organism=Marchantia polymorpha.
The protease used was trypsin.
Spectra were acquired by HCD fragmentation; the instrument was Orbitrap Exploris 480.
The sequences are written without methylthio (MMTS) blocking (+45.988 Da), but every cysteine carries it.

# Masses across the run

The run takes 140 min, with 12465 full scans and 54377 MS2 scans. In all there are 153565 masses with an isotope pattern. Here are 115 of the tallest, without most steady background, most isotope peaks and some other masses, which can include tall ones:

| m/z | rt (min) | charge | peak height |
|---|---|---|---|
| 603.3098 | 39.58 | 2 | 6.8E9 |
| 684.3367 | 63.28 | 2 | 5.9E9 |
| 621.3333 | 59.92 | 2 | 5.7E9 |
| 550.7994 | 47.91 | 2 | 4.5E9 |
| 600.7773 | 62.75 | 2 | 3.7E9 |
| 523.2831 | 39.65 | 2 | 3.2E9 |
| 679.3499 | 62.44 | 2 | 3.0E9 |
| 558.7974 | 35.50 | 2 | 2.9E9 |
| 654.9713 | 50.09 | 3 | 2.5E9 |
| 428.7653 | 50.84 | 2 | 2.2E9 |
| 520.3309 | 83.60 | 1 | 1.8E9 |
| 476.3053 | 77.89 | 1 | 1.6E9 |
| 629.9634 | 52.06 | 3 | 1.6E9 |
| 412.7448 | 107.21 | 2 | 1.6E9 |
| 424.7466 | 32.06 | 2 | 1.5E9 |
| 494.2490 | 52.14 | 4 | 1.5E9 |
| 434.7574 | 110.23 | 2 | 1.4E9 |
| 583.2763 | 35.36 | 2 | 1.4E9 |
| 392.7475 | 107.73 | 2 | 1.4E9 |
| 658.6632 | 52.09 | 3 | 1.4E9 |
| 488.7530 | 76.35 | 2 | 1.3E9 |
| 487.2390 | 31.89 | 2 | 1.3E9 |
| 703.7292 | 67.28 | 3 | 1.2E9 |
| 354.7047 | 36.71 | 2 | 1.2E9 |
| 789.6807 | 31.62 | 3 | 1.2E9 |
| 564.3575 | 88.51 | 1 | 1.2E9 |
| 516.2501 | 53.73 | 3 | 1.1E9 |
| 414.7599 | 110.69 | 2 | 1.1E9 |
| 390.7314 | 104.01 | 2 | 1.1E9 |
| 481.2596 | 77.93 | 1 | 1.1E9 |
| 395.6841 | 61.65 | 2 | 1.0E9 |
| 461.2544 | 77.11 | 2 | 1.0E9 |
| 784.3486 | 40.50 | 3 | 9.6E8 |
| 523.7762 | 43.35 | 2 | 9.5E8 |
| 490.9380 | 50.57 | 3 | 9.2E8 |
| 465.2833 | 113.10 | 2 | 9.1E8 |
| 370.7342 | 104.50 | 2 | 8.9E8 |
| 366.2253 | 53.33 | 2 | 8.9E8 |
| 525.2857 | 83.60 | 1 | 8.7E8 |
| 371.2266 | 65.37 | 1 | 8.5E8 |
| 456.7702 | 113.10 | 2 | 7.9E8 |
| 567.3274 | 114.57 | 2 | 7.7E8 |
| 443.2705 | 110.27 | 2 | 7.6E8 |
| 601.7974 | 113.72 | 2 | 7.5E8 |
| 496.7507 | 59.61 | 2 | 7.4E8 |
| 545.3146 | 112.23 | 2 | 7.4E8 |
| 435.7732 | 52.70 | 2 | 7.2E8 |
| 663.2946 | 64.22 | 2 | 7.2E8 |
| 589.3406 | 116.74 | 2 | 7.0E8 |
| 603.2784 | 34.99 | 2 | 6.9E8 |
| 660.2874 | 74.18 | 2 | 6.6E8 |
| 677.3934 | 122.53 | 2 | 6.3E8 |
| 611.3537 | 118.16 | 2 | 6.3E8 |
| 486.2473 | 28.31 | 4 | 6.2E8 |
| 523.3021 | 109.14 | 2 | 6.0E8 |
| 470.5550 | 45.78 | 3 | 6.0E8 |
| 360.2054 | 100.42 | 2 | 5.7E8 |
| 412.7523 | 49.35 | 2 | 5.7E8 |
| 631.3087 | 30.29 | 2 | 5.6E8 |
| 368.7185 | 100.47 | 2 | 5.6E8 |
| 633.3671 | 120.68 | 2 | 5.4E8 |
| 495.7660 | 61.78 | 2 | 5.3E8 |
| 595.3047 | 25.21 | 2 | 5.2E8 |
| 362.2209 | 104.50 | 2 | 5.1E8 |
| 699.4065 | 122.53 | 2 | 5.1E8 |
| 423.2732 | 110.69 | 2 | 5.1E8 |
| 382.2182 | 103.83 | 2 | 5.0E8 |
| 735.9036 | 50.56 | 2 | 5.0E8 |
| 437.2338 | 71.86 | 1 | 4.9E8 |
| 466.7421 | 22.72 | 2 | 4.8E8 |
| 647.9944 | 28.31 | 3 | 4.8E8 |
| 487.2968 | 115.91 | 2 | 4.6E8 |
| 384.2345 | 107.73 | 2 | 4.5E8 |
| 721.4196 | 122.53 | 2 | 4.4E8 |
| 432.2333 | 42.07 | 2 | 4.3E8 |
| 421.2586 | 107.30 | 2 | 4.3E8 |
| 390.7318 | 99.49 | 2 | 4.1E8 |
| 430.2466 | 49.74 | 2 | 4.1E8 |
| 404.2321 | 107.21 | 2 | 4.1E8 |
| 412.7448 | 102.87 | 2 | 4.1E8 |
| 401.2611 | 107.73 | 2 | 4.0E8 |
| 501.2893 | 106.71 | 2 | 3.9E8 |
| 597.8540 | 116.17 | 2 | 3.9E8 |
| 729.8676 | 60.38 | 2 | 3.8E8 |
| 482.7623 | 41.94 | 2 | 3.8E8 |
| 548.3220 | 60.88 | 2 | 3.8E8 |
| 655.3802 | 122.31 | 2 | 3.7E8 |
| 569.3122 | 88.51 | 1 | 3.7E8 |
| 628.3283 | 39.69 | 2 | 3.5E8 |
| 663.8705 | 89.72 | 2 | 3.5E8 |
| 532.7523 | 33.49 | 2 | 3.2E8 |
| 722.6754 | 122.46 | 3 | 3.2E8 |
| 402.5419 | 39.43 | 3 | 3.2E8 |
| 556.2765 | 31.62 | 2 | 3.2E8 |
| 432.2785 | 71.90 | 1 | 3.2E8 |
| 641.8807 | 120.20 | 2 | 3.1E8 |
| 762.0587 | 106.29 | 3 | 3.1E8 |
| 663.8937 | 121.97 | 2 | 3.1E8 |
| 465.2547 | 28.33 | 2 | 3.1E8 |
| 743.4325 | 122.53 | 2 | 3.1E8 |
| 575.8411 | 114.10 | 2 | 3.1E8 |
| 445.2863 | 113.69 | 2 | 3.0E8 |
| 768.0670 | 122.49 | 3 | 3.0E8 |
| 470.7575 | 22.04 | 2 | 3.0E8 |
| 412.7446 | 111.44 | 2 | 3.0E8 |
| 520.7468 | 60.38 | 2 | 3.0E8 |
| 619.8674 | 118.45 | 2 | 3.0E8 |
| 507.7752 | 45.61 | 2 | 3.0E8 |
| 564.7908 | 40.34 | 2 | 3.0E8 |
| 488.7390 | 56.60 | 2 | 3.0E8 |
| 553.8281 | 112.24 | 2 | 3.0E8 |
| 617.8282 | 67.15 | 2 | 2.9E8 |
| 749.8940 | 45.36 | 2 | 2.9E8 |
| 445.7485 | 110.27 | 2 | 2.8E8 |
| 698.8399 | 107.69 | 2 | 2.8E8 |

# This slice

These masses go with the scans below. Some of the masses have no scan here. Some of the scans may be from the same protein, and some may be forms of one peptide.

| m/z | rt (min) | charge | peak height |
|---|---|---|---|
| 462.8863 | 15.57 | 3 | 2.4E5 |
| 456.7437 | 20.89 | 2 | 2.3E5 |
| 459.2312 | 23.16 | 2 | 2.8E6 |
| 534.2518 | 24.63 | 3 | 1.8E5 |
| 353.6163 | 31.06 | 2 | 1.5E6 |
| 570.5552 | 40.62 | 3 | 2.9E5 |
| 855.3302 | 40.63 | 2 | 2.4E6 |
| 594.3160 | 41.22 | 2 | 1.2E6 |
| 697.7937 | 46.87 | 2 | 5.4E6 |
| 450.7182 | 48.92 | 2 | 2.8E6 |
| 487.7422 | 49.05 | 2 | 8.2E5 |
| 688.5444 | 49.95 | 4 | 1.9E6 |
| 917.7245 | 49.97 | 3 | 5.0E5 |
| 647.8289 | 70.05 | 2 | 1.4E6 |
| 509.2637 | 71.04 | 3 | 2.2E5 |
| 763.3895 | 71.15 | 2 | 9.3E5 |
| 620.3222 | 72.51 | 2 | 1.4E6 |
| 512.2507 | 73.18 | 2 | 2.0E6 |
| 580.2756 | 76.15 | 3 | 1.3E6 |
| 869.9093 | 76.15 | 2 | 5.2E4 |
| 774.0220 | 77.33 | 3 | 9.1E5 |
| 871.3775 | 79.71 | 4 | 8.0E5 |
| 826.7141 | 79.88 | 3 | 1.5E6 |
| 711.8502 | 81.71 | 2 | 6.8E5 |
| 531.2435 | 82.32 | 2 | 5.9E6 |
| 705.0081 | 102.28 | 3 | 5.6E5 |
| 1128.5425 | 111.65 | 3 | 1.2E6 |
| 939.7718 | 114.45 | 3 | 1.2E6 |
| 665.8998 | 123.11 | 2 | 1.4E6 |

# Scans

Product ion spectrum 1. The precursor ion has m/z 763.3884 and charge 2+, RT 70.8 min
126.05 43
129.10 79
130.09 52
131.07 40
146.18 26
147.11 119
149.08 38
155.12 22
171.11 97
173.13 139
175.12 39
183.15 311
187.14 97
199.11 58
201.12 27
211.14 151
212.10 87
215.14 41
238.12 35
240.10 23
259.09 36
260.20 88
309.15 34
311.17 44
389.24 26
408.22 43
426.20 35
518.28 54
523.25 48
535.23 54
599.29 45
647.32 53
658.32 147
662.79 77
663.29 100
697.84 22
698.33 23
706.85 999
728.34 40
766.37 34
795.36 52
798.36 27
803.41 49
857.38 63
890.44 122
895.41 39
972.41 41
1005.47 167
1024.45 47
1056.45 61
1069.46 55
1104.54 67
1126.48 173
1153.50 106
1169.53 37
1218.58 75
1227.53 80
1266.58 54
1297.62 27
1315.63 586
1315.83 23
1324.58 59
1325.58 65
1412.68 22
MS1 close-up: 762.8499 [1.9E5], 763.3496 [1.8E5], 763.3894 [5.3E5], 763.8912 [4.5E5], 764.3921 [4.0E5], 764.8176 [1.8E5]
Candidate peptides: {"LPPNVDSGVEEELK": "99%"}
Peak labels: 147.11 y1 | 260.20 y2 | 389.24 y3 | 518.28 y4 | 647.32 y5 | 803.41 y7 | 890.44 y8 | 1005.47 y9 | 1104.54 y10 | 1218.58 y11 | 1315.63 y12 | 658.32 y12++ | 1412.68 y13 | 706.85 y13++ | 211.14 b2 | 1266.58 b12 | 129.10 y1-H2O | 130.09 y1-NH3 | 1297.62 y12-H2O | 697.84 y13-H2O++ | 698.33 y13-NH3++ | 183.15 a2 | 212.10 int PN | 259.09 int EE | 309.15 int PPN | 311.17 int PNV | 408.22 int PPNV | 426.20 int PNVD | 523.25 int PPNVD
Another precursor seems to contribute: SIPTGPDEEFNYR/2 at m/z 762.85, with 175.12 y1 | 201.12 b2 | 599.29 y4 | 728.34 y5 | 857.38 y6 | 972.41 y7 | 1069.46 y8 | 1126.48 y9 | 1227.53 y10 | 1324.58 y11

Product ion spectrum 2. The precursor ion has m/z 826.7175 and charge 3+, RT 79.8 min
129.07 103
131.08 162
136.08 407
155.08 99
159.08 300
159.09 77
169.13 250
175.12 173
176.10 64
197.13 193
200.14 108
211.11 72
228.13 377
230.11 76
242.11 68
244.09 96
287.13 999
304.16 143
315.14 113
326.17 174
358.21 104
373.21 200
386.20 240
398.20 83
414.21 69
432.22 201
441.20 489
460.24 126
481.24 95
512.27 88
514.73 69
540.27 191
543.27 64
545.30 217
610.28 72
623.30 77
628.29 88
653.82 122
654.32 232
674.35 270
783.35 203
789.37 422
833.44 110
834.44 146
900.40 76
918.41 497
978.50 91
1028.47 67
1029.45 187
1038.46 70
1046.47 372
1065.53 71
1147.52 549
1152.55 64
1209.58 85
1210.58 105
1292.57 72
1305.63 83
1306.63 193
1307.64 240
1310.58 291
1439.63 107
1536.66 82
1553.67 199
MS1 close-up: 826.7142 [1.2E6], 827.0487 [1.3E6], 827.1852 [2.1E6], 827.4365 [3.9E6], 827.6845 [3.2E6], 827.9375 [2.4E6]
Candidate peptides: {"SAQVPVEDVNEYTQEDELQER": "90%"}
Peak labels: 175.12 y1 | 304.16 y2 | 432.22 y3 | 545.30 y4 | 674.35 y5 | 789.37 y6 | 918.41 y7 | 1046.47 y8 | 1147.52 y9 | 1310.58 y10 | 1439.63 y11 | 1553.67 y12 | 159.08 b2 | 287.13 b3 | 386.20 b4 | 414.21 y3-H2O | 900.40 y7-H2O | 1028.47 y8-H2O | 1029.45 y8-NH3 | 514.73 y8-H2O++ | 1292.57 y10-H2O | 1038.46 y17-NH3++ | 131.08 a2 | 358.21 a4 | 169.13 int VP-CO | 197.13 int VP | 200.14 int QV-CO | 228.13 int QV | 230.11 int TQ | 244.09 int NE | 326.17 int PVE | 441.20 int PVED | 540.27 int PVEDV | 136.08 imm Y

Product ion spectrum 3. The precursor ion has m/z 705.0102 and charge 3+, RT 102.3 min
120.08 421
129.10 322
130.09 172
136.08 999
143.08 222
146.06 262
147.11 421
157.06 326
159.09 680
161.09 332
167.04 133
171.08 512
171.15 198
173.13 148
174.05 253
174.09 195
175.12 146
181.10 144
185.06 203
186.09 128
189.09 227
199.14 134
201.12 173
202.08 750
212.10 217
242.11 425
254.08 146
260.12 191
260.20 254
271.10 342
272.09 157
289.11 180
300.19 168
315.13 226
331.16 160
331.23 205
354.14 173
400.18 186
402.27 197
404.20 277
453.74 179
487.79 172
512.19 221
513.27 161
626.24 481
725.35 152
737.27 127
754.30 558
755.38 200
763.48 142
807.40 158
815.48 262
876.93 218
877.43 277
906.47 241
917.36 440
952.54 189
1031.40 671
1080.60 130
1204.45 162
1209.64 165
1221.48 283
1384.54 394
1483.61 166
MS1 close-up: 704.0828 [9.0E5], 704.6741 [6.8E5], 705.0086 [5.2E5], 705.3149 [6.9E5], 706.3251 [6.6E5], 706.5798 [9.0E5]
Candidate peptides: {"SNSAGWNWEQHWQVAALK via the M+1 peak": "90%"}
Peak labels: 147.11 y1 | 260.20 y2 | 331.23 y3 | 402.27 y4 | 815.48 y7 | 952.54 y8 | 1080.60 y9 | 1209.64 y10 | 755.38 y12++ | 876.93 y14++ | 202.08 b2 | 289.11 b3 | 1483.61 b12 | 129.10 y1-H2O | 130.09 y1-NH3 | 185.06 b2-NH3 | 271.10 b3-H2O | 272.09 b3-NH3 | 174.09 a2 | 159.09 imm W | 877.43 y14++ 13C

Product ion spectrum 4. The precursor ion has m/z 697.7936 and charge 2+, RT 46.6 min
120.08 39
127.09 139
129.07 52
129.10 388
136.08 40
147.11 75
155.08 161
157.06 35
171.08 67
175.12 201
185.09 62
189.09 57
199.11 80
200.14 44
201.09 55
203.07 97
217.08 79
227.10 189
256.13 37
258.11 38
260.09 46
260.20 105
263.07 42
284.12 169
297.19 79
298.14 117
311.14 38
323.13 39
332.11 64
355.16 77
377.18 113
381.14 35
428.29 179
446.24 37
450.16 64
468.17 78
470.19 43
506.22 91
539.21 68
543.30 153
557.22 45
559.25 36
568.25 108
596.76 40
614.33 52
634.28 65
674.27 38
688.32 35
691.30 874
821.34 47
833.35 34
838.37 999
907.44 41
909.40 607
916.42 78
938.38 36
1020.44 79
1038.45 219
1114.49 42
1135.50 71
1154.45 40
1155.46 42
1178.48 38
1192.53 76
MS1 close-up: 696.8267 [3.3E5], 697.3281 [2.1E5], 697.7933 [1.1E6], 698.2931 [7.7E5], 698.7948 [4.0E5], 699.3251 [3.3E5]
Candidate peptides: {"SDGPEAFGQESDR": "99%"}
Peak labels: 175.12 y1 | 377.18 y3 | 506.22 y4 | 634.28 y5 | 691.30 y6 | 838.37 y7 | 909.40 y8 | 1038.45 y9 | 1135.50 y10 | 568.25 y10++ | 1192.53 y11 | 596.76 y11++ | 203.07 b2 | 260.09 b3 | 557.22 b6 | 674.27 y6-NH3 | 821.34 y7-NH3 | 1020.44 y9-H2O | 559.25 y10-H2O++ | 468.17 b5-H2O | 539.21 b6-H2O | 127.09 int GP-CO | 155.08 int GP | 189.09 int ES-CO | 199.11 int PE-CO | 201.09 int EA | 217.08 int ES | 227.10 int PE | 258.11 int QE | 284.12 int GPE | 298.14 int PEA | 332.11 int ESD | 355.16 int GPEA | 120.08 imm F

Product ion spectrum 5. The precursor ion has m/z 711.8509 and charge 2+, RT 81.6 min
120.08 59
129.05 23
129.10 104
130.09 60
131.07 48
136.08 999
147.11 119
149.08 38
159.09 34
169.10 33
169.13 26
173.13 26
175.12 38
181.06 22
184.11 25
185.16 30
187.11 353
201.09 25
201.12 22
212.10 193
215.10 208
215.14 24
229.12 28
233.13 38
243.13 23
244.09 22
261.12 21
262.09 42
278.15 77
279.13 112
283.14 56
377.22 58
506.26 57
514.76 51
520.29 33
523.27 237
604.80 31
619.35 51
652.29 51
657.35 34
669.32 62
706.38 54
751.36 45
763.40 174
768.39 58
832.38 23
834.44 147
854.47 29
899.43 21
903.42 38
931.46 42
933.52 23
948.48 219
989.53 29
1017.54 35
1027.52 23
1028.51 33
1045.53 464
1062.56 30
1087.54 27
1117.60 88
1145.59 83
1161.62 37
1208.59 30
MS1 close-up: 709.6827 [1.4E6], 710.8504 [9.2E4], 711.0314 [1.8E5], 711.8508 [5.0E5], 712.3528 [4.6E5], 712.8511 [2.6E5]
Candidate peptides: {"DVYPNAGSLEVMK": "99%"}
Peak labels: 147.11 y1 | 278.15 y2 | 377.22 y3 | 506.26 y4 | 619.35 y5 | 706.38 y6 | 763.40 y7 | 834.44 y8 | 948.48 y9 | 1045.53 y10 | 523.27 y10++ | 1208.59 y11 | 604.80 y11++ | 215.10 b2 | 129.10 y1-H2O | 130.09 y1-NH3 | 261.12 y2-NH3 | 931.46 y9-NH3 | 1027.52 y10-H2O | 1028.51 y10-NH3 | 514.76 y10-NH3++ | 899.43 b9-H2O | 187.11 a2 | 173.13 int SL-CO | 184.11 int PN-CO | 201.12 int SL | 212.10 int PN | 215.14 int LE-CO | 229.12 int EV | 243.13 int LE | 283.14 int PNA | 136.08 imm Y

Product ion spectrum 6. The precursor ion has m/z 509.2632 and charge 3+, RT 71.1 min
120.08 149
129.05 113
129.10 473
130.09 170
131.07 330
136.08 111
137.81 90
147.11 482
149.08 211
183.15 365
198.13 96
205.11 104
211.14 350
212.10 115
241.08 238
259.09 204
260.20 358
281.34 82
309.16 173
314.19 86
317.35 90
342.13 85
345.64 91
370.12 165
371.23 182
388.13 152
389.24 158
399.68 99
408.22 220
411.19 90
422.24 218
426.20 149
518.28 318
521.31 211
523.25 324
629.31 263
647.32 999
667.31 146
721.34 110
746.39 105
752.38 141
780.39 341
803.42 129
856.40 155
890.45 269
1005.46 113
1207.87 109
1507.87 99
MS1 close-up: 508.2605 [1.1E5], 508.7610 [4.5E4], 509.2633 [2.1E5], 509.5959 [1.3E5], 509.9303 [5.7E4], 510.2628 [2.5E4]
The same neutral mass as scan 1, at another charge and at about the same time. The peaks in common include that scan's y1, y2, y3, y4, y5, y7, y8 and y9.
Candidate peptides: {"LPPNVDSGVEEELK": "99%"}
Peak labels: 147.11 y1 | 260.20 y2 | 389.24 y3 | 518.28 y4 | 647.32 y5 | 746.39 y6 | 803.42 y7 | 890.45 y8 | 1005.46 y9 | 211.14 b2 | 422.24 b4 | 521.31 b5 | 780.39 b8 | 129.10 y1-H2O | 130.09 y1-NH3 | 371.23 y3-H2O | 629.31 y5-H2O | 183.15 a2 | 212.10 int PN | 241.08 int EE-H2O | 259.09 int EE | 309.16 int PPN | 370.12 int EEE-H2O | 388.13 int EEE | 408.22 int PPNV | 426.20 int PNVD | 523.25 int PPNVD

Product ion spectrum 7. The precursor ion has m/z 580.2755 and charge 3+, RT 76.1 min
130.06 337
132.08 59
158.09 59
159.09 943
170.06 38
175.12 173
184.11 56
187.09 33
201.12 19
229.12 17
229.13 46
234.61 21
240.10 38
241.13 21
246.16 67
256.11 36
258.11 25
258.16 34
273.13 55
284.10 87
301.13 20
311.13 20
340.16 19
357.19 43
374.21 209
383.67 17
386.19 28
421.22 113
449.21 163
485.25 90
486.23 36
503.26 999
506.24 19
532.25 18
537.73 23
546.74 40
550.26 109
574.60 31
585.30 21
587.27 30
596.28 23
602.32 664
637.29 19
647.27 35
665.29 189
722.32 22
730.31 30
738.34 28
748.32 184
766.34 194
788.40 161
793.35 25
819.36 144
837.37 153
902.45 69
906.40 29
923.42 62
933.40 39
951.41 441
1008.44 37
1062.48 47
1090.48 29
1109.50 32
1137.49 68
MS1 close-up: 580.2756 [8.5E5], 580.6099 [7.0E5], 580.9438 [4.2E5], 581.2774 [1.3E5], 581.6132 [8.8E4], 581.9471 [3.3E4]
Candidate peptides: {"(-17.03)-QSLHTDTANWVEQAR": "99%"}
Peak labels: 175.12 y1 | 246.16 y2 | 374.21 y3 | 503.26 y4 | 602.32 y5 | 788.40 y6 | 902.45 y7 | 449.21 b4 | 550.26 b5 | 665.29 b6 | 766.34 b7 | 383.67 b7++ | 837.37 b8 | 951.41 b9 | 1137.49 b10 | 158.09 y1-NH3 | 229.13 y2-NH3 | 357.19 y3-NH3 | 485.25 y4-H2O | 486.23 y4-NH3 | 585.30 y5-NH3 | 386.19 y6-NH3++ | 637.29 y11-NH3++ | 532.25 b5-H2O | 647.27 b6-H2O | 748.32 b7-H2O | 819.36 b8-H2O | 933.40 b9-H2O | 421.22 a4 | 738.34 a7 | 923.42 a9 | 1109.50 a10 | 574.60 precursor-NH3+++ | 201.12 int SL | 229.12 int VE | 240.10 int EQ-H2O | 258.11 int EQ | 273.13 int NW-CO | 301.13 int NW | 159.09 imm W

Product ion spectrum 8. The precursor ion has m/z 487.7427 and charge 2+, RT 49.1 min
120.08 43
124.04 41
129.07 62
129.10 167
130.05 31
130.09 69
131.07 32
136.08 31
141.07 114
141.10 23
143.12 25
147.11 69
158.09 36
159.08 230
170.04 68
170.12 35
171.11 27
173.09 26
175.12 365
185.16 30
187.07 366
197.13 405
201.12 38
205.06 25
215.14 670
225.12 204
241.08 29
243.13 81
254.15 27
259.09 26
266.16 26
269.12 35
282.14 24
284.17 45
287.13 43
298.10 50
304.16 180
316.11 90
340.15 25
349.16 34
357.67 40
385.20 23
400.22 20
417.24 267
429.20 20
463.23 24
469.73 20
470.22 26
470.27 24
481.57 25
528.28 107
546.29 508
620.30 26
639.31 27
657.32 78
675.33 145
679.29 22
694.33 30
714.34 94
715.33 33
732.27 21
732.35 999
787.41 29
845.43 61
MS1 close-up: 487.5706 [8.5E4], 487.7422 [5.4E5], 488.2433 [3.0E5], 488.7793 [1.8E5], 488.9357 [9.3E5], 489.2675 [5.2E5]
Candidate peptides: {"ELGEELER": "99%"}
Peak labels: 175.12 y1 | 304.16 y2 | 417.24 y3 | 546.29 y4 | 675.33 y5 | 732.35 y6 | 845.43 y7 | 243.13 b2 | 429.20 b4 | 158.09 y1-NH3 | 287.13 y2-NH3 | 400.22 y3-NH3 | 528.28 y4-H2O | 657.32 y5-H2O | 714.34 y6-H2O | 357.67 y6-H2O++ | 225.12 b2-H2O | 282.14 b3-H2O | 215.14 a2 | 143.12 int LG-CO | 159.08 int GE-CO | 171.11 int LG | 187.07 int GE | 241.08 int EE-H2O | 259.09 int EE | 298.10 int GEE-H2O | 316.11 int GEE

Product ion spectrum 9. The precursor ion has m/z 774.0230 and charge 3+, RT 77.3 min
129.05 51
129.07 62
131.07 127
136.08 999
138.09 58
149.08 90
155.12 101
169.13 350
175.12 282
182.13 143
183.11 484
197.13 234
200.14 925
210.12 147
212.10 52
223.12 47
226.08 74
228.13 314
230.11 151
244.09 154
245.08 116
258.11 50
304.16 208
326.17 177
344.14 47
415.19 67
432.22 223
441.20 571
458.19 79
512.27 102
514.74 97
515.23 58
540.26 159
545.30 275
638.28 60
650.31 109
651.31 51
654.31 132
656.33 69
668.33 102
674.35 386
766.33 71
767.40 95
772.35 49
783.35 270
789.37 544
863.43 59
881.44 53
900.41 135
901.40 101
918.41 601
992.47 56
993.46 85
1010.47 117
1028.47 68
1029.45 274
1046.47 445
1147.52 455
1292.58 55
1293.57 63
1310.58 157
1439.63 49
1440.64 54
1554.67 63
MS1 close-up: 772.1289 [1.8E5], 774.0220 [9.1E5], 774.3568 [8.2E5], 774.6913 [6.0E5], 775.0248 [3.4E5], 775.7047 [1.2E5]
Compared with scan 2, this peptide measures about 158.08 Da lighter. Shared peaks include that scan's y4, y5, y6, y7, y8, y9, y10 and y11.
Candidate peptides: {"QVPVEDVNEYTQEDELQER": "99%"}
Peak labels: 175.12 y1 | 304.16 y2 | 432.22 y3 | 545.30 y4 | 674.35 y5 | 789.37 y6 | 918.41 y7 | 1046.47 y8 | 1147.52 y9 | 1310.58 y10 | 1439.63 y11 | 228.13 b2 | 668.33 b6 | 767.40 b7 | 881.44 b8 | 1010.47 b9 | 415.19 y3-NH3 | 656.33 y5-H2O | 772.35 y6-NH3 | 900.41 y7-H2O | 1028.47 y8-H2O | 1029.45 y8-NH3 | 514.74 y8-H2O++ | 1292.58 y10-H2O | 210.12 b2-H2O | 650.31 b6-H2O | 863.43 b8-H2O | 992.47 b9-H2O | 200.14 a2 | 169.13 int VP-CO | 197.13 int VP | 212.10 int TQ-H2O | 226.08 int NE-H2O | 230.11 int TQ | 244.09 int NE | 245.08 int ED | 258.11 int QE | 326.17 int PVE | 344.14 int VED | 441.20 int PVED | 458.19 int EDVN | 540.26 int PVEDV | 654.31 int PVEDVN | 136.08 imm Y | 1440.64 y11 13C

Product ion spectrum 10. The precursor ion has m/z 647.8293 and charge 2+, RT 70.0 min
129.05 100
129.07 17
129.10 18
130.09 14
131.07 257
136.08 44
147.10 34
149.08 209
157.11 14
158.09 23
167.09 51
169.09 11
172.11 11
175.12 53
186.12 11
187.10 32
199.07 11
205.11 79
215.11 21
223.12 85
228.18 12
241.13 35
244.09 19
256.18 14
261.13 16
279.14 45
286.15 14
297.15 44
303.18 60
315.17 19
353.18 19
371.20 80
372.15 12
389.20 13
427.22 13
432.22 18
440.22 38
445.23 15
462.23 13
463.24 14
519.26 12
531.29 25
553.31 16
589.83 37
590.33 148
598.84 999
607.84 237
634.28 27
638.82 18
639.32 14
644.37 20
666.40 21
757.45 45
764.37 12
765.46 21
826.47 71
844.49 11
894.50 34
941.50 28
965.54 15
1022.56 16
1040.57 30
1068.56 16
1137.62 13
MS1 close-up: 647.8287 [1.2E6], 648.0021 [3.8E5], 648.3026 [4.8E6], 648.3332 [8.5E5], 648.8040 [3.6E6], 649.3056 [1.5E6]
Candidate peptides: {"RVDS(+79.97)LLVEAGR": "99%"}
Peak labels: 175.12 y1 | 303.18 y3 | 432.22 y4 | 531.29 y5 | 644.37 y6 | 757.45 y7 | 256.18 b2 | 371.20 b3 | 764.37 b6 | 157.11 y1-H2O | 158.09 y1-NH3 | 215.11 y2-NH3 | 286.15 y3-NH3 | 826.47 y8-H3PO4 | 941.50 y9-H3PO4 | 1040.57 y10-H3PO4 | 440.22 b4-H3PO4 | 553.31 b5-H3PO4 | 666.40 b6-H3PO4 | 765.46 b7-H3PO4 | 894.50 b8-H3PO4 | 965.54 b9-H3PO4 | 1022.56 b10-H3PO4 | 228.18 a2 | 598.84 precursor-H3PO4++ | 638.82 precursor-H2O++ | 639.32 precursor-NH3++ | 129.07 int AG

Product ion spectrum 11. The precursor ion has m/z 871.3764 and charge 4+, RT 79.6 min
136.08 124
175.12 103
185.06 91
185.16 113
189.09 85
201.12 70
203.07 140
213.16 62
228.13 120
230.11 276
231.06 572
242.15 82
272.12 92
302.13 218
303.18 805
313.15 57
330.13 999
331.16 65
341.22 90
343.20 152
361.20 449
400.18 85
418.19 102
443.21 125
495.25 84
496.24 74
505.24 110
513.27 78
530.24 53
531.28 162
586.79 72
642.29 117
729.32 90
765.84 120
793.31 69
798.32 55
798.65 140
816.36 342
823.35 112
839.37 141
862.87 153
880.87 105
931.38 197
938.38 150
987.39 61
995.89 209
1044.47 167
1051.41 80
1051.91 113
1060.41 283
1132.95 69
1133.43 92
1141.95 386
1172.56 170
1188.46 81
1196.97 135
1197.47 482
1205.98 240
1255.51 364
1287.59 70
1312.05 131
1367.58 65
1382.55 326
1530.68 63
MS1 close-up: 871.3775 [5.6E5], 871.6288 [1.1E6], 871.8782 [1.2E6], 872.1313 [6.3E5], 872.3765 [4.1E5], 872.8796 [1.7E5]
Candidate peptides: {"DDVISTTQLVQYEDDDDNEDKLDSSHSDQR": "99%"}
Peak labels: 175.12 y1 | 303.18 y2 | 505.24 y4 | 642.29 y5 | 729.32 y6 | 816.36 y7 | 931.38 y8 | 1044.47 y9 | 1172.56 y10 | 586.79 y10++ | 1287.59 y11 | 1530.68 y13 | 765.84 y13++ | 823.35 y14++ | 880.87 y15++ | 938.38 y16++ | 995.89 y17++ | 1060.41 y18++ | 1141.95 y19++ | 1205.98 y20++ | 1255.51 y21++ | 1312.05 y22++ | 231.06 b2 | 330.13 b3 | 443.21 b4 | 530.24 b5 | 987.39 y17-NH3++ | 1051.41 y18-H2O++ | 1051.91 y18-NH3++ | 1132.95 y19-H2O++ | 1133.43 y19-NH3++ | 1196.97 y20-H2O++ | 1197.47 y20-NH3++ | 203.07 a2 | 302.13 a3 | 185.16 int VI-CO | 189.09 int ST | 201.12 int IS | 213.16 int VI | 228.13 int VQ | 230.11 int TQ | 242.15 int QL | 313.15 int TTQ-H2O | 331.16 int TTQ | 341.22 int QLV | 343.20 int TQL | 418.19 int STTQ | 136.08 imm Y

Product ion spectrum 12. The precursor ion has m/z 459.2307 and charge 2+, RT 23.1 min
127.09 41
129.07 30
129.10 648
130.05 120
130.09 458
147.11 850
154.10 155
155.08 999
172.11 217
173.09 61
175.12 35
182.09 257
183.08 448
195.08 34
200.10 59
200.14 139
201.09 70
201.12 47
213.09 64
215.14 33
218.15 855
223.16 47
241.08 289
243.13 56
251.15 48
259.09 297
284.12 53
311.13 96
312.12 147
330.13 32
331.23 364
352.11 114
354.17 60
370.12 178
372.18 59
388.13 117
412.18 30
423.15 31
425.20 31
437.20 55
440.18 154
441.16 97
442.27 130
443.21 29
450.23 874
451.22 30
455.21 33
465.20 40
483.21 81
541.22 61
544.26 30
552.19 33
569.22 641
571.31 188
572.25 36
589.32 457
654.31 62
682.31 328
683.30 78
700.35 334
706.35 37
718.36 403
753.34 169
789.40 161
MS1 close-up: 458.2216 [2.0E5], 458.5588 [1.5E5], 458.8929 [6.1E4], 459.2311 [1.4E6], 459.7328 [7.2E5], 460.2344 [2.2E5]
Candidate peptides: {"QAEEELAK": "99%"}
Peak labels: 147.11 y1 | 218.15 y2 | 331.23 y3 | 589.32 y5 | 718.36 y6 | 789.40 y7 | 200.10 b2 | 129.10 y1-H2O | 130.09 y1-NH3 | 200.14 y2-H2O | 201.12 y2-NH3 | 442.27 y4-H2O | 571.31 y5-H2O | 700.35 y6-H2O | 182.09 b2-H2O | 183.08 b2-NH3 | 311.13 b3-H2O | 312.12 b3-NH3 | 440.18 b4-H2O | 441.16 b4-NH3 | 569.22 b5-H2O | 682.31 b6-H2O | 753.34 b7-H2O | 172.11 a2 | 450.23 precursor-H2O++ | 173.09 int AE-CO | 201.09 int AE | 215.14 int EL-CO | 241.08 int EE-H2O | 243.13 int EL | 259.09 int EE | 330.13 int AEE | 354.17 int EEL-H2O | 370.12 int EEE-H2O | 372.18 int EEL | 388.13 int EEE | 443.21 int EELA

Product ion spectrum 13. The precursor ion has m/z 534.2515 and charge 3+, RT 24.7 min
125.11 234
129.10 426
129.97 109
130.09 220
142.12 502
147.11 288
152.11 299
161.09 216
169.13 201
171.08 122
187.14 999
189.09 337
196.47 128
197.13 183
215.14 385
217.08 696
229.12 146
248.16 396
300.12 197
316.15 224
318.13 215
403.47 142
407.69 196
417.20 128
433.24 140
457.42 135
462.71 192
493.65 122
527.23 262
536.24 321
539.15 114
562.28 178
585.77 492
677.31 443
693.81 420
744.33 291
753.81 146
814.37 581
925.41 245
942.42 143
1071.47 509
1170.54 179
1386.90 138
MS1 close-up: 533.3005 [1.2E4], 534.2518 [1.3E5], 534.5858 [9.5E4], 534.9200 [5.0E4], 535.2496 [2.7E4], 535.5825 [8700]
Candidate peptides: {"LTSEVEQHDEGQTK": "99%"}
Peak labels: 147.11 y1 | 248.16 y2 | 433.24 y4 | 562.28 y5 | 677.31 y6 | 814.37 y7 | 407.69 y7++ | 942.42 y8 | 1071.47 y9 | 536.24 y9++ | 1170.54 y10 | 585.77 y10++ | 693.81 y12++ | 744.33 y13++ | 215.14 b2 | 129.10 y1-H2O | 130.09 y1-NH3 | 462.71 y8-H2O++ | 527.23 y9-H2O++ | 197.13 b2-H2O | 187.14 a2 | 161.09 int TS-CO | 171.08 int TS-H2O | 189.09 int TS | 217.08 int SE | 229.12 int EV | 300.12 int TSE-H2O | 316.15 int SEV | 318.13 int TSE | 417.20 int TSEV

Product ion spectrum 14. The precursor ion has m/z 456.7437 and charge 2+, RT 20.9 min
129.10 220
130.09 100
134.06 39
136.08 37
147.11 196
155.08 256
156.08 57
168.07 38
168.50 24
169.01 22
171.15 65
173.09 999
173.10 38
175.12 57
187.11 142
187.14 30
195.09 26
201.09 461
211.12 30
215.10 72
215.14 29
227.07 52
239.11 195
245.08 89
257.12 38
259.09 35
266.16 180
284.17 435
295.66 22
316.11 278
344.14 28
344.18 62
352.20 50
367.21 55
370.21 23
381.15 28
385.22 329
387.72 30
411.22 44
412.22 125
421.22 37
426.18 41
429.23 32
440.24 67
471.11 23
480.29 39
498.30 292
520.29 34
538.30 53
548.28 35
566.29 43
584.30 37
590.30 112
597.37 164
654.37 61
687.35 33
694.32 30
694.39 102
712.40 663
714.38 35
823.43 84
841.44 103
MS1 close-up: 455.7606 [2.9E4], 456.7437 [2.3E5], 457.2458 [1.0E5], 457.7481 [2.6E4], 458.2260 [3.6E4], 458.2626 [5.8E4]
Candidate peptides: {"AEDVLTHK": "99%"}
Peak labels: 147.11 y1 | 284.17 y2 | 385.22 y3 | 498.30 y4 | 597.37 y5 | 712.40 y6 | 841.44 y7 | 421.22 y7++ | 201.09 b2 | 316.11 b3 | 129.10 y1-H2O | 130.09 y1-NH3 | 266.16 y2-H2O | 367.21 y3-H2O | 480.29 y4-H2O | 694.39 y6-H2O | 823.43 y7-H2O | 412.22 y7-H2O++ | 173.09 a2 | 187.11 int DV-CO | 187.14 int LT-CO | 211.12 int TH-CO | 215.10 int DV | 215.14 int LT | 227.07 int ED-H2O | 239.11 int TH | 245.08 int ED | 344.14 int EDV | 352.20 int LTH | 429.23 int DVLT

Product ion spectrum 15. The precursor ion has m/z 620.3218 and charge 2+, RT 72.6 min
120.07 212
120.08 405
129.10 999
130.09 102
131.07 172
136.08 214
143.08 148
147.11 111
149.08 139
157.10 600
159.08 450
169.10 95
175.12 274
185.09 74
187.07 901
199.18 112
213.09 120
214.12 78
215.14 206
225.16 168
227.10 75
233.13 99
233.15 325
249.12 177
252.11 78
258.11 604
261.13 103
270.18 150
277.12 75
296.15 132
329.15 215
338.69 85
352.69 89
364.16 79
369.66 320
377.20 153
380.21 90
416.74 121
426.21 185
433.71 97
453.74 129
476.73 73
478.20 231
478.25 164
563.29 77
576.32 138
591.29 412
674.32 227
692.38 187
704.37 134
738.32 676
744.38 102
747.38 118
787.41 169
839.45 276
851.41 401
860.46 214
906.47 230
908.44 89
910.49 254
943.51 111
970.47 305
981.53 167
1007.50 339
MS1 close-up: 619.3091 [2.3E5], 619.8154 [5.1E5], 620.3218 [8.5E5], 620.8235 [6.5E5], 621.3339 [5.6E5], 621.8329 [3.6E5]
Candidate peptides: {"GVLPEHNLM(+15.99)LT": "90%"}
Peak labels: 120.07 y1 | 233.15 y2 | 744.38 y6 | 970.47 y8 | 157.10 b2 | 270.18 b3 | 747.38 b7 | 860.46 b8 | 1007.50 b9 | 215.14 y2-H2O | 906.47 y8-CH4SO | 476.73 y8-H2O++ | 129.10 a2 | 364.16 int PEH | 478.20 int PEHN | 591.29 int PEHNL | 738.32 int PEHNLM(+15.99)

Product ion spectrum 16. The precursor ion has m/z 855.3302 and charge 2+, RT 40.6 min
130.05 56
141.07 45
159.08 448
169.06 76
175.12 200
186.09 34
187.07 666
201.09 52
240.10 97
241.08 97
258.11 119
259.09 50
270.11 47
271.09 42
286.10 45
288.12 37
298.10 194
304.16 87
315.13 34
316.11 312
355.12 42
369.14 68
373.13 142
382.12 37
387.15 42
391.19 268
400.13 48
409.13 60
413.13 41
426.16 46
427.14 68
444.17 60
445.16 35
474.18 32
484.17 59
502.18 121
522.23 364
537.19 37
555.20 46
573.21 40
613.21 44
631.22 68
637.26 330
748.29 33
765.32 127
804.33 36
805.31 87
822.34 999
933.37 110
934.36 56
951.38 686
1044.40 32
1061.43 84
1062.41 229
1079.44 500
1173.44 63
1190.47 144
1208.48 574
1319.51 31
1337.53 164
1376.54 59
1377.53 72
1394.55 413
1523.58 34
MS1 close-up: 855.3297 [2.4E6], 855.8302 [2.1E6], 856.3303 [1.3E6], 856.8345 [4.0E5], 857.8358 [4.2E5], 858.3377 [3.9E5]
Candidate peptides: {"DAEGEEQEGQDMSER": "99%"}
Peak labels: 175.12 y1 | 304.16 y2 | 391.19 y3 | 522.23 y4 | 637.26 y5 | 765.32 y6 | 822.34 y7 | 951.38 y8 | 1079.44 y9 | 1208.48 y10 | 1337.53 y11 | 1394.55 y12 | 1523.58 y13 | 187.07 b2 | 316.11 b3 | 373.13 b4 | 502.18 b5 | 631.22 b6 | 748.29 y6-NH3 | 804.33 y7-H2O | 805.31 y7-NH3 | 933.37 y8-H2O | 934.36 y8-NH3 | 1061.43 y9-H2O | 1062.41 y9-NH3 | 1190.47 y10-H2O | 1319.51 y11-H2O | 1376.54 y12-H2O | 1377.53 y12-NH3 | 169.06 b2-H2O | 298.10 b3-H2O | 355.12 b4-H2O | 484.17 b5-H2O | 613.21 b6-H2O | 159.08 a2 | 288.12 a3 | 474.18 a5 | 186.09 int GQ | 201.09 int AE | 240.10 int EQ-H2O | 241.08 int EE-H2O | 258.11 int EQ | 259.09 int EE | 315.13 int QEG | 369.14 int EEQ-H2O | 387.15 int EEQ | 444.17 int GEEQ | 445.16 int EGEE

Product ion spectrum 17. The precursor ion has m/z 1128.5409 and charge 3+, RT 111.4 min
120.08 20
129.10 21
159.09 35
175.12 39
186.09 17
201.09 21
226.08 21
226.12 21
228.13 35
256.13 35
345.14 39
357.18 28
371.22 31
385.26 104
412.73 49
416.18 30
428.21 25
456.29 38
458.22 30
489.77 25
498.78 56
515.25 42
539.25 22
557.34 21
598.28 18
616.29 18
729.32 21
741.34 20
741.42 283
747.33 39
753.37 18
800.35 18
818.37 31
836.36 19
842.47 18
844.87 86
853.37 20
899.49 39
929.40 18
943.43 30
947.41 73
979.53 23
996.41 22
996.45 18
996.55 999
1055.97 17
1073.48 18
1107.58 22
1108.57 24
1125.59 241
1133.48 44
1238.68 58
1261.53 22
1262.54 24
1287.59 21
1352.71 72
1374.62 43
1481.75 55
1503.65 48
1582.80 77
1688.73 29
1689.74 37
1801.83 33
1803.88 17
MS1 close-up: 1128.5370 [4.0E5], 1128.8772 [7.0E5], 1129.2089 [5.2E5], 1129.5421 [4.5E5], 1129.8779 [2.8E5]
Candidate peptides: {"DKGDVTMAEGEQLENALTENLEPGTPSTAPIR": "99%"}
Peak labels: 175.12 y1 | 385.26 y3 | 456.29 y4 | 557.34 y5 | 741.42 y7 | 371.22 y7++ | 842.47 y8 | 899.49 y9 | 996.55 y10 | 498.78 y10++ | 1125.59 y11 | 1238.68 y12 | 1352.71 y13 | 1481.75 y14 | 1582.80 y15 | 416.18 b4 | 515.25 b5 | 616.29 b6 | 747.33 b7 | 818.37 b8 | 947.41 b9 | 1133.48 b11 | 1261.53 b12 | 1374.62 b13 | 1503.65 b14 | 1688.73 b16 | 844.87 b16++ | 1801.83 b17 | 1073.48 b20++ | 412.73 y8-H2O++ | 979.53 y10-NH3 | 489.77 y10-H2O++ | 1107.58 y11-H2O | 226.12 b2-H2O | 598.28 b6-H2O | 729.32 b7-H2O | 800.35 b8-H2O | 929.40 b9-H2O | 836.36 b16-NH3++ | 943.43 b18-NH3++ | 186.09 int NA | 201.09 int AE | 228.13 int NL | 256.13 int PGT | 345.14 int TEN | 357.18 int LEN | 428.21 int GEQL | 458.22 int LTEN | 1262.54 b12 13C | 1689.74 b16 13C

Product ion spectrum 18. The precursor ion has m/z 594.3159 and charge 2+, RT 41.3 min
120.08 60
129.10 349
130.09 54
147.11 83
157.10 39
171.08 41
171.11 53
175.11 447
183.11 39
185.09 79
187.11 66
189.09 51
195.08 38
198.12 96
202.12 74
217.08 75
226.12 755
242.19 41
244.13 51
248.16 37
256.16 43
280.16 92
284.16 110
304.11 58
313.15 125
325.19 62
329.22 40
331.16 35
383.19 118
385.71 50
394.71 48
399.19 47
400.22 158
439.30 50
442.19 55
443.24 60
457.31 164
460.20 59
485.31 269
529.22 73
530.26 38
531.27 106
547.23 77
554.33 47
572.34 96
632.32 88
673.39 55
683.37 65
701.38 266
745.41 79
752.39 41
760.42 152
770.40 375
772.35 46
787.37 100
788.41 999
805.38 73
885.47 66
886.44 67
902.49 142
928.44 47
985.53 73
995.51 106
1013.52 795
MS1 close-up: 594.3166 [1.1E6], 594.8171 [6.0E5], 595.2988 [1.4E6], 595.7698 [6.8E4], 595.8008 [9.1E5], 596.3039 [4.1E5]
Candidate peptides: {"KISGVSESPQVG": "99%"}
Peak labels: 175.11 y2 | 400.22 y4 | 242.19 b2 | 329.22 b3 | 485.31 b5 | 572.34 b6 | 701.38 b7 | 788.41 b8 | 394.71 b8++ | 885.47 b9 | 443.24 b9++ | 1013.52 b10 | 157.10 y2-H2O | 383.19 y4-NH3 | 928.44 y10-H2O | 554.33 b6-H2O | 683.37 b7-H2O | 770.40 b8-H2O | 385.71 b8-H2O++ | 995.51 b10-H2O | 457.31 a5 | 673.39 a7 | 760.42 a8 | 985.53 a10 | 185.09 int SP | 187.11 int VS | 189.09 int SE-CO | 198.12 int PQ-CO | 217.08 int SE | 226.12 int PQ | 244.13 int SGV | 304.11 int SES | 313.15 int SPQ | 325.19 int PQV | 331.16 int SGVS | 442.19 int ESPQ

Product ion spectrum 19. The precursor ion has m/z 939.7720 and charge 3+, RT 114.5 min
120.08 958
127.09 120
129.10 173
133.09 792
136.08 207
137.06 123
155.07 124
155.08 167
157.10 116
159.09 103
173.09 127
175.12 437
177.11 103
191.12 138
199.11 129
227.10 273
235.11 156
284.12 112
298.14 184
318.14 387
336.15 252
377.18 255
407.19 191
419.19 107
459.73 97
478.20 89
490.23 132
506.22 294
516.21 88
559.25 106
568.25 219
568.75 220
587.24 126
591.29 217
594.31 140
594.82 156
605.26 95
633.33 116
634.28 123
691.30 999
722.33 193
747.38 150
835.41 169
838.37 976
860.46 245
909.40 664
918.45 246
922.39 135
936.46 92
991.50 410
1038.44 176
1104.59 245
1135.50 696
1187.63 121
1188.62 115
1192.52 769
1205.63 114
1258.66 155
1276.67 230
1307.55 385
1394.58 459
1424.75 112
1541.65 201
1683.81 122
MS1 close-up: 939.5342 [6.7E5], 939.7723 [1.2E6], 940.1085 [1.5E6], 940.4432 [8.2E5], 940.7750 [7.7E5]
Compared with scan 4, this peptide measures about 1422.72 Da heavier. Shared peaks include that scan's y5, y6, y7, y8, y9, y10, y10++ and y11.
Candidate peptides: {"GVLPEHNLMLTAFSDGPEAFGQESDR": "99%"}
Peak labels: 175.12 y1 | 377.18 y3 | 506.22 y4 | 634.28 y5 | 691.30 y6 | 838.37 y7 | 909.40 y8 | 1038.44 y9 | 1135.50 y10 | 568.25 y10++ | 1192.52 y11 | 1307.55 y12 | 1394.58 y13 | 1541.65 y14 | 157.10 b2 | 633.33 b6 | 747.38 b7 | 860.46 b8 | 991.50 b9 | 1104.59 b10 | 1205.63 b11 | 1276.67 b12 | 559.25 y10-H2O++ | 594.31 b11-H2O++ | 1258.66 b12-H2O | 129.10 a2 | 127.09 int GP-CO | 155.08 int GP | 173.09 int TA | 199.11 int PE-CO | 227.10 int PE | 235.11 int FS | 284.12 int GPE | 298.14 int PEA | 407.19 int TAFS | 478.20 int PEHN | 591.29 int PEHNL | 722.33 int PEHNLM | 120.08 imm F | 568.75 y10++ 13C | 594.82 b11-H2O++ 13C

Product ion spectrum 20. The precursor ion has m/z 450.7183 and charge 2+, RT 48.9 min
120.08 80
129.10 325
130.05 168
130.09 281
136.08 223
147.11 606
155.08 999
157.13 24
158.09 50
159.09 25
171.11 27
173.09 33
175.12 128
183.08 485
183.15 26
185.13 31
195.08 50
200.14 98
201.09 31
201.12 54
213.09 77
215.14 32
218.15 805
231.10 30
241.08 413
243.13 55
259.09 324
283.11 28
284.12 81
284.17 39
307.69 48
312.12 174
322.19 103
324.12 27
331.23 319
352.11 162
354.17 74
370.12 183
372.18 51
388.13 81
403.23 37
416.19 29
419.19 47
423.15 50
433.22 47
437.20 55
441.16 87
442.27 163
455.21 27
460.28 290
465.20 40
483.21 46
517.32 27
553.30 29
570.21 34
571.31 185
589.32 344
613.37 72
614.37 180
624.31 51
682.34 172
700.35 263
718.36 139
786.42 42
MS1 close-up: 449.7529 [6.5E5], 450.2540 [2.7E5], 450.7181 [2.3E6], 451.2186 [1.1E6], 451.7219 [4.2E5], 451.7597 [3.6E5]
Relative to scan 12, this peptide measures about 17.02 Da lighter. Recurring here: scan 12's y1, y2, y3, y5 and y6. Shifted by that mass: that scan's b2 to 183.08.
Candidate peptides: {"(-17.03)-QAEEELAK": "99%"}
Peak labels: 147.11 y1 | 218.15 y2 | 331.23 y3 | 460.28 y4 | 589.32 y5 | 718.36 y6 | 183.08 b2 | 312.12 b3 | 441.16 b4 | 570.21 b5 | 129.10 y1-H2O | 130.09 y1-NH3 | 200.14 y2-H2O | 201.12 y2-NH3 | 442.27 y4-H2O | 571.31 y5-H2O | 700.35 y6-H2O | 423.15 b4-H2O | 155.08 a2 | 284.12 a3 | 157.13 int LA-CO | 173.09 int AE-CO | 185.13 int LA | 201.09 int AE | 215.14 int EL-CO | 231.10 int EE-CO | 241.08 int EE-H2O | 243.13 int EL | 259.09 int EE | 354.17 int EEL-H2O | 370.12 int EEE-H2O | 372.18 int EEL | 388.13 int EEE

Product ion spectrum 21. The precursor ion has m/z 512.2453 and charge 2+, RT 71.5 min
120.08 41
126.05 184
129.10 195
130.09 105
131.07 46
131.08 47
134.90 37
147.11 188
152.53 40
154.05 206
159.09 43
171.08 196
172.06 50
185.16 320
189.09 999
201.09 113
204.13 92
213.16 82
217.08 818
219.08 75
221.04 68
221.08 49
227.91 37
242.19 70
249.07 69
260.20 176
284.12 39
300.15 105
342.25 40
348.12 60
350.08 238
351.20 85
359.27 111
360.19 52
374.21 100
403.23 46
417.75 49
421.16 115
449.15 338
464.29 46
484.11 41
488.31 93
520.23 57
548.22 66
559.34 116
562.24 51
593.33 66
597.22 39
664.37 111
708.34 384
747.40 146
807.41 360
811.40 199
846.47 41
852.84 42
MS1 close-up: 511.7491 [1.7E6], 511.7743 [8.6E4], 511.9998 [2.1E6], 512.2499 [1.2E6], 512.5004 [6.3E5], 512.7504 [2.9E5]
Candidate peptides: {"SEVCAEVLK": "99%"}
Peak labels: 147.11 y1 | 260.20 y2 | 359.27 y3 | 488.31 y4 | 559.34 y5 | 708.34 y6 | 807.41 y7 | 217.08 b2 | 129.10 y1-H2O | 130.09 y1-NH3 | 242.19 y2-H2O | 189.09 a2 | 185.16 int VL-CO | 201.09 int AE | 213.16 int VL | 221.04 int CA | 221.08 int VC-CO | 249.07 int VC | 300.15 int AEV | 350.08 int CAE | 449.15 int EVCA

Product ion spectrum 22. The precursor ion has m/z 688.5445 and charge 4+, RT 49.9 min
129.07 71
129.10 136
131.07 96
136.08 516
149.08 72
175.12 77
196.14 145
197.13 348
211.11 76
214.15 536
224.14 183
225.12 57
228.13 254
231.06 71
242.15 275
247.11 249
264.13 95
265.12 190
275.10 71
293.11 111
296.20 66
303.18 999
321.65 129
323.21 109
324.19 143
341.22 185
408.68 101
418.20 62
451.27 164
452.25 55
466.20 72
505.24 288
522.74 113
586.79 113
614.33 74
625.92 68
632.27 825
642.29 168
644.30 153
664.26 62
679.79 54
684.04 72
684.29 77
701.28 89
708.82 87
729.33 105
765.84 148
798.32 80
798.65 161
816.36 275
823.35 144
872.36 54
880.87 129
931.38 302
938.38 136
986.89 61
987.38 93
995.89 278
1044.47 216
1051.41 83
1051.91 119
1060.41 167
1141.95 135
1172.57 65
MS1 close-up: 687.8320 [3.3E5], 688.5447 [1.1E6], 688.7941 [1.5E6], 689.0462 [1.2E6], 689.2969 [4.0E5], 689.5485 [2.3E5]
Against scan 11, this peptide measures about 731.33 Da lighter. Shared peaks include scan 11's y10++, y13++, y14++, y15++, y16++, y17++, y18++ and y19++.
Candidate peptides: {"QLVQYEDDDDNEDKLDSSHSDQR": "99%"}
Peak labels: 175.12 y1 | 303.18 y2 | 418.20 y3 | 505.24 y4 | 642.29 y5 | 321.65 y5++ | 729.33 y6 | 816.36 y7 | 408.68 y7++ | 931.38 y8 | 466.20 y8++ | 1044.47 y9 | 522.74 y9++ | 1172.57 y10 | 586.79 y10++ | 644.30 y11++ | 708.82 y12++ | 765.84 y13++ | 823.35 y14++ | 880.87 y15++ | 938.38 y16++ | 625.92 y16+++ | 995.89 y17++ | 664.26 y17+++ | 1060.41 y18++ | 1141.95 y19++ | 242.15 b2 | 341.22 b3 | 872.36 y15-NH3++ | 986.89 y17-H2O++ | 987.38 y17-NH3++ | 1051.41 y18-H2O++ | 224.14 b2-H2O | 225.12 b2-NH3 | 323.21 b3-H2O | 324.19 b3-NH3 | 451.27 b4-H2O | 452.25 b4-NH3 | 614.33 b5-H2O | 214.15 a2 | 684.04 precursor-H2O++++ | 684.29 precursor-NH3++++ | 228.13 int VQ | 231.06 int DD | 265.12 int YE-CO | 275.10 int YE-H2O | 293.11 int YE | 136.08 imm Y | 1051.91 y18-H2O++ 13C

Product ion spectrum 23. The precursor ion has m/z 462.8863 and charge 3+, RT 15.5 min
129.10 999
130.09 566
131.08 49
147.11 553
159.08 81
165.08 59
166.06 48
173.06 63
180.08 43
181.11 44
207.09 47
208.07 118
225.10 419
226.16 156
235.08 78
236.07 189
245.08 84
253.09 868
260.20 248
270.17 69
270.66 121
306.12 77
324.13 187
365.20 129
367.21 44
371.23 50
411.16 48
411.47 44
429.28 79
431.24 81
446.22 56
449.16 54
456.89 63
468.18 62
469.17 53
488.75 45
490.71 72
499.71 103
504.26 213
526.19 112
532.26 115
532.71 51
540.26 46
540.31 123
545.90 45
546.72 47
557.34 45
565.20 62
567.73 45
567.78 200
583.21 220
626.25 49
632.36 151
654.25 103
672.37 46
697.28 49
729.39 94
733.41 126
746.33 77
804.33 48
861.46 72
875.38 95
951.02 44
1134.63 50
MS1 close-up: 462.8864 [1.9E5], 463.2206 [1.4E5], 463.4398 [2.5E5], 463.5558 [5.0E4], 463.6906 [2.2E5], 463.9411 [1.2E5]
Candidate peptides: {"DHASDGATKDEIK": "99%"}
Peak labels: 147.11 y1 | 260.20 y2 | 504.26 y4 | 632.36 y5 | 733.41 y6 | 367.21 y6++ | 861.46 y8 | 431.24 y8++ | 488.75 y9++ | 532.26 y10++ | 567.78 y11++ | 253.09 b2 | 324.13 b3 | 411.16 b4 | 526.19 b5 | 583.21 b6 | 654.25 b7 | 499.71 b10++ | 129.10 y1-H2O | 130.09 y1-NH3 | 371.23 y3-H2O | 235.08 b2-H2O | 306.12 b3-H2O | 565.20 b6-H2O | 490.71 b10-H2O++ | 225.10 a2 | 626.25 a7 | 456.89 precursor-H2O+++ | 131.08 int AS-CO | 159.08 int AS | 173.06 int DG | 245.08 int DE

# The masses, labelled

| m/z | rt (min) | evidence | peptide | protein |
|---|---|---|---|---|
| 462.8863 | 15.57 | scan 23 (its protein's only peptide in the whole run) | DHASDGATKDEIK | Multiple myeloma tumor-associated protein 2-like N-terminal domain-containing protein (A0AAF6B619) (rests on one peptide) |
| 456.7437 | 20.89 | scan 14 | AEDVLTHK | non-specific serine/threonine protein kinase (A0A176VD59) |
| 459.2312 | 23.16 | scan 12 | QAEEELAK | QLQ domain-containing protein (A0AAF6BMA9) |
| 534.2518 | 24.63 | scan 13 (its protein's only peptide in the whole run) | LTSEVEQHDEGQTK | Uncharacterized protein (A0A176WRB7) (rests on one peptide) |
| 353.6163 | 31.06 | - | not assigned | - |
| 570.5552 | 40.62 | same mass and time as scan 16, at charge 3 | DAEGEEQEGQDMSER | QLQ domain-containing protein (A0AAF6BMA9) |
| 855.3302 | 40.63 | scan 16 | DAEGEEQEGQDMSER | QLQ domain-containing protein (A0AAF6BMA9) |
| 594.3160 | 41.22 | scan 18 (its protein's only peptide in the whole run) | KISGVSESPQVG | J domain-containing protein (A0A2R6X8E7) (rests on one peptide) |
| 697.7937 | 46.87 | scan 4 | SDGPEAFGQESDR | QLQ domain-containing protein (A0AAF6BMA9) |
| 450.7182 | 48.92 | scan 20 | (-17.03)-QAEEELAK | QLQ domain-containing protein (A0AAF6BMA9) |
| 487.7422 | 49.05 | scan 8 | ELGEELER | non-specific serine/threonine protein kinase (A0A176VD59) |
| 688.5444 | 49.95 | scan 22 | QLVQYEDDDDNEDKLDSSHSDQR | QLQ domain-containing protein (A0AAF6BMA9) |
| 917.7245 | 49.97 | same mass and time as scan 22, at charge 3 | QLVQYEDDDDNEDKLDSSHSDQR | QLQ domain-containing protein (A0AAF6BMA9) |
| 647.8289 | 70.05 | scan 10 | RVDS(+79.97)LLVEAGR | Potassium transporter (A0A176VPW1) |
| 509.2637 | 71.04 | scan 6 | LPPNVDSGVEEELK | Potassium transporter (A0A176VPW1) |
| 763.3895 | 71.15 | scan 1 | LPPNVDSGVEEELK | Potassium transporter (A0A176VPW1) |
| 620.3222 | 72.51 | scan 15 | GVLPEHNLM(+15.99)LT | QLQ domain-containing protein (A0AAF6BMA9) |
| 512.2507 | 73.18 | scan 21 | SEVCAEVLK | non-specific serine/threonine protein kinase (A0A176VD59) |
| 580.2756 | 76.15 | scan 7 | (-17.03)-QSLHTDTANWVEQAR | QLQ domain-containing protein (A0AAF6BMA9) |
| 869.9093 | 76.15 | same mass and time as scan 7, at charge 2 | (-17.03)-QSLHTDTANWVEQAR | QLQ domain-containing protein (A0AAF6BMA9) |
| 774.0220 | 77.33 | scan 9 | QVPVEDVNEYTQEDELQER | QLQ domain-containing protein (A0AAF6BMA9) |
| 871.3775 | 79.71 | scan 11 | DDVISTTQLVQYEDDDDNEDKLDSSHSDQR | QLQ domain-containing protein (A0AAF6BMA9) |
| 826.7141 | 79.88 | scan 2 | SAQVPVEDVNEYTQEDELQER | QLQ domain-containing protein (A0AAF6BMA9) |
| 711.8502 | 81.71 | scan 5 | DVYPNAGSLEVMK | peptidylprolyl isomerase (A0A176VLL2) |
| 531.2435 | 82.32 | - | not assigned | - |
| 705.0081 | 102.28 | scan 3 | SNSAGWNWEQHWQVAALK via the M+1 peak | QLQ domain-containing protein (A0AAF6BMA9) |
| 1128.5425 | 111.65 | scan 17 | DKGDVTMAEGEQLENALTENLEPGTPSTAPIR | a variant or close relative of QLQ domain-containing protein (A0AAF6BMA9) |
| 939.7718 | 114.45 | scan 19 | GVLPEHNLMLTAFSDGPEAFGQESDR | QLQ domain-containing protein (A0AAF6BMA9) |
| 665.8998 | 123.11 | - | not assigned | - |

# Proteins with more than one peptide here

- Scans 1, 6 and 10: 2 peptides of Potassium transporter (AXG93_1504s1420, A0A176VPW1). These scans cover residues 42-52 and 753-766 of its 833 residues.
- Scans 2, 3, 4, 7, 9, 11, 12, 15, 16, 17, 19, 20 and 22: 12 peptides of QLQ domain-containing protein (Mp_6g01160, A0AAF6BMA9) or of its close relatives.
- Scans 8, 14 and 21: 3 peptides of non-specific serine/threonine protein kinase (AXG93_163s1400, A0A176VD59). These scans cover residues 31-39, 78-85 and 256-263 of its 600 residues.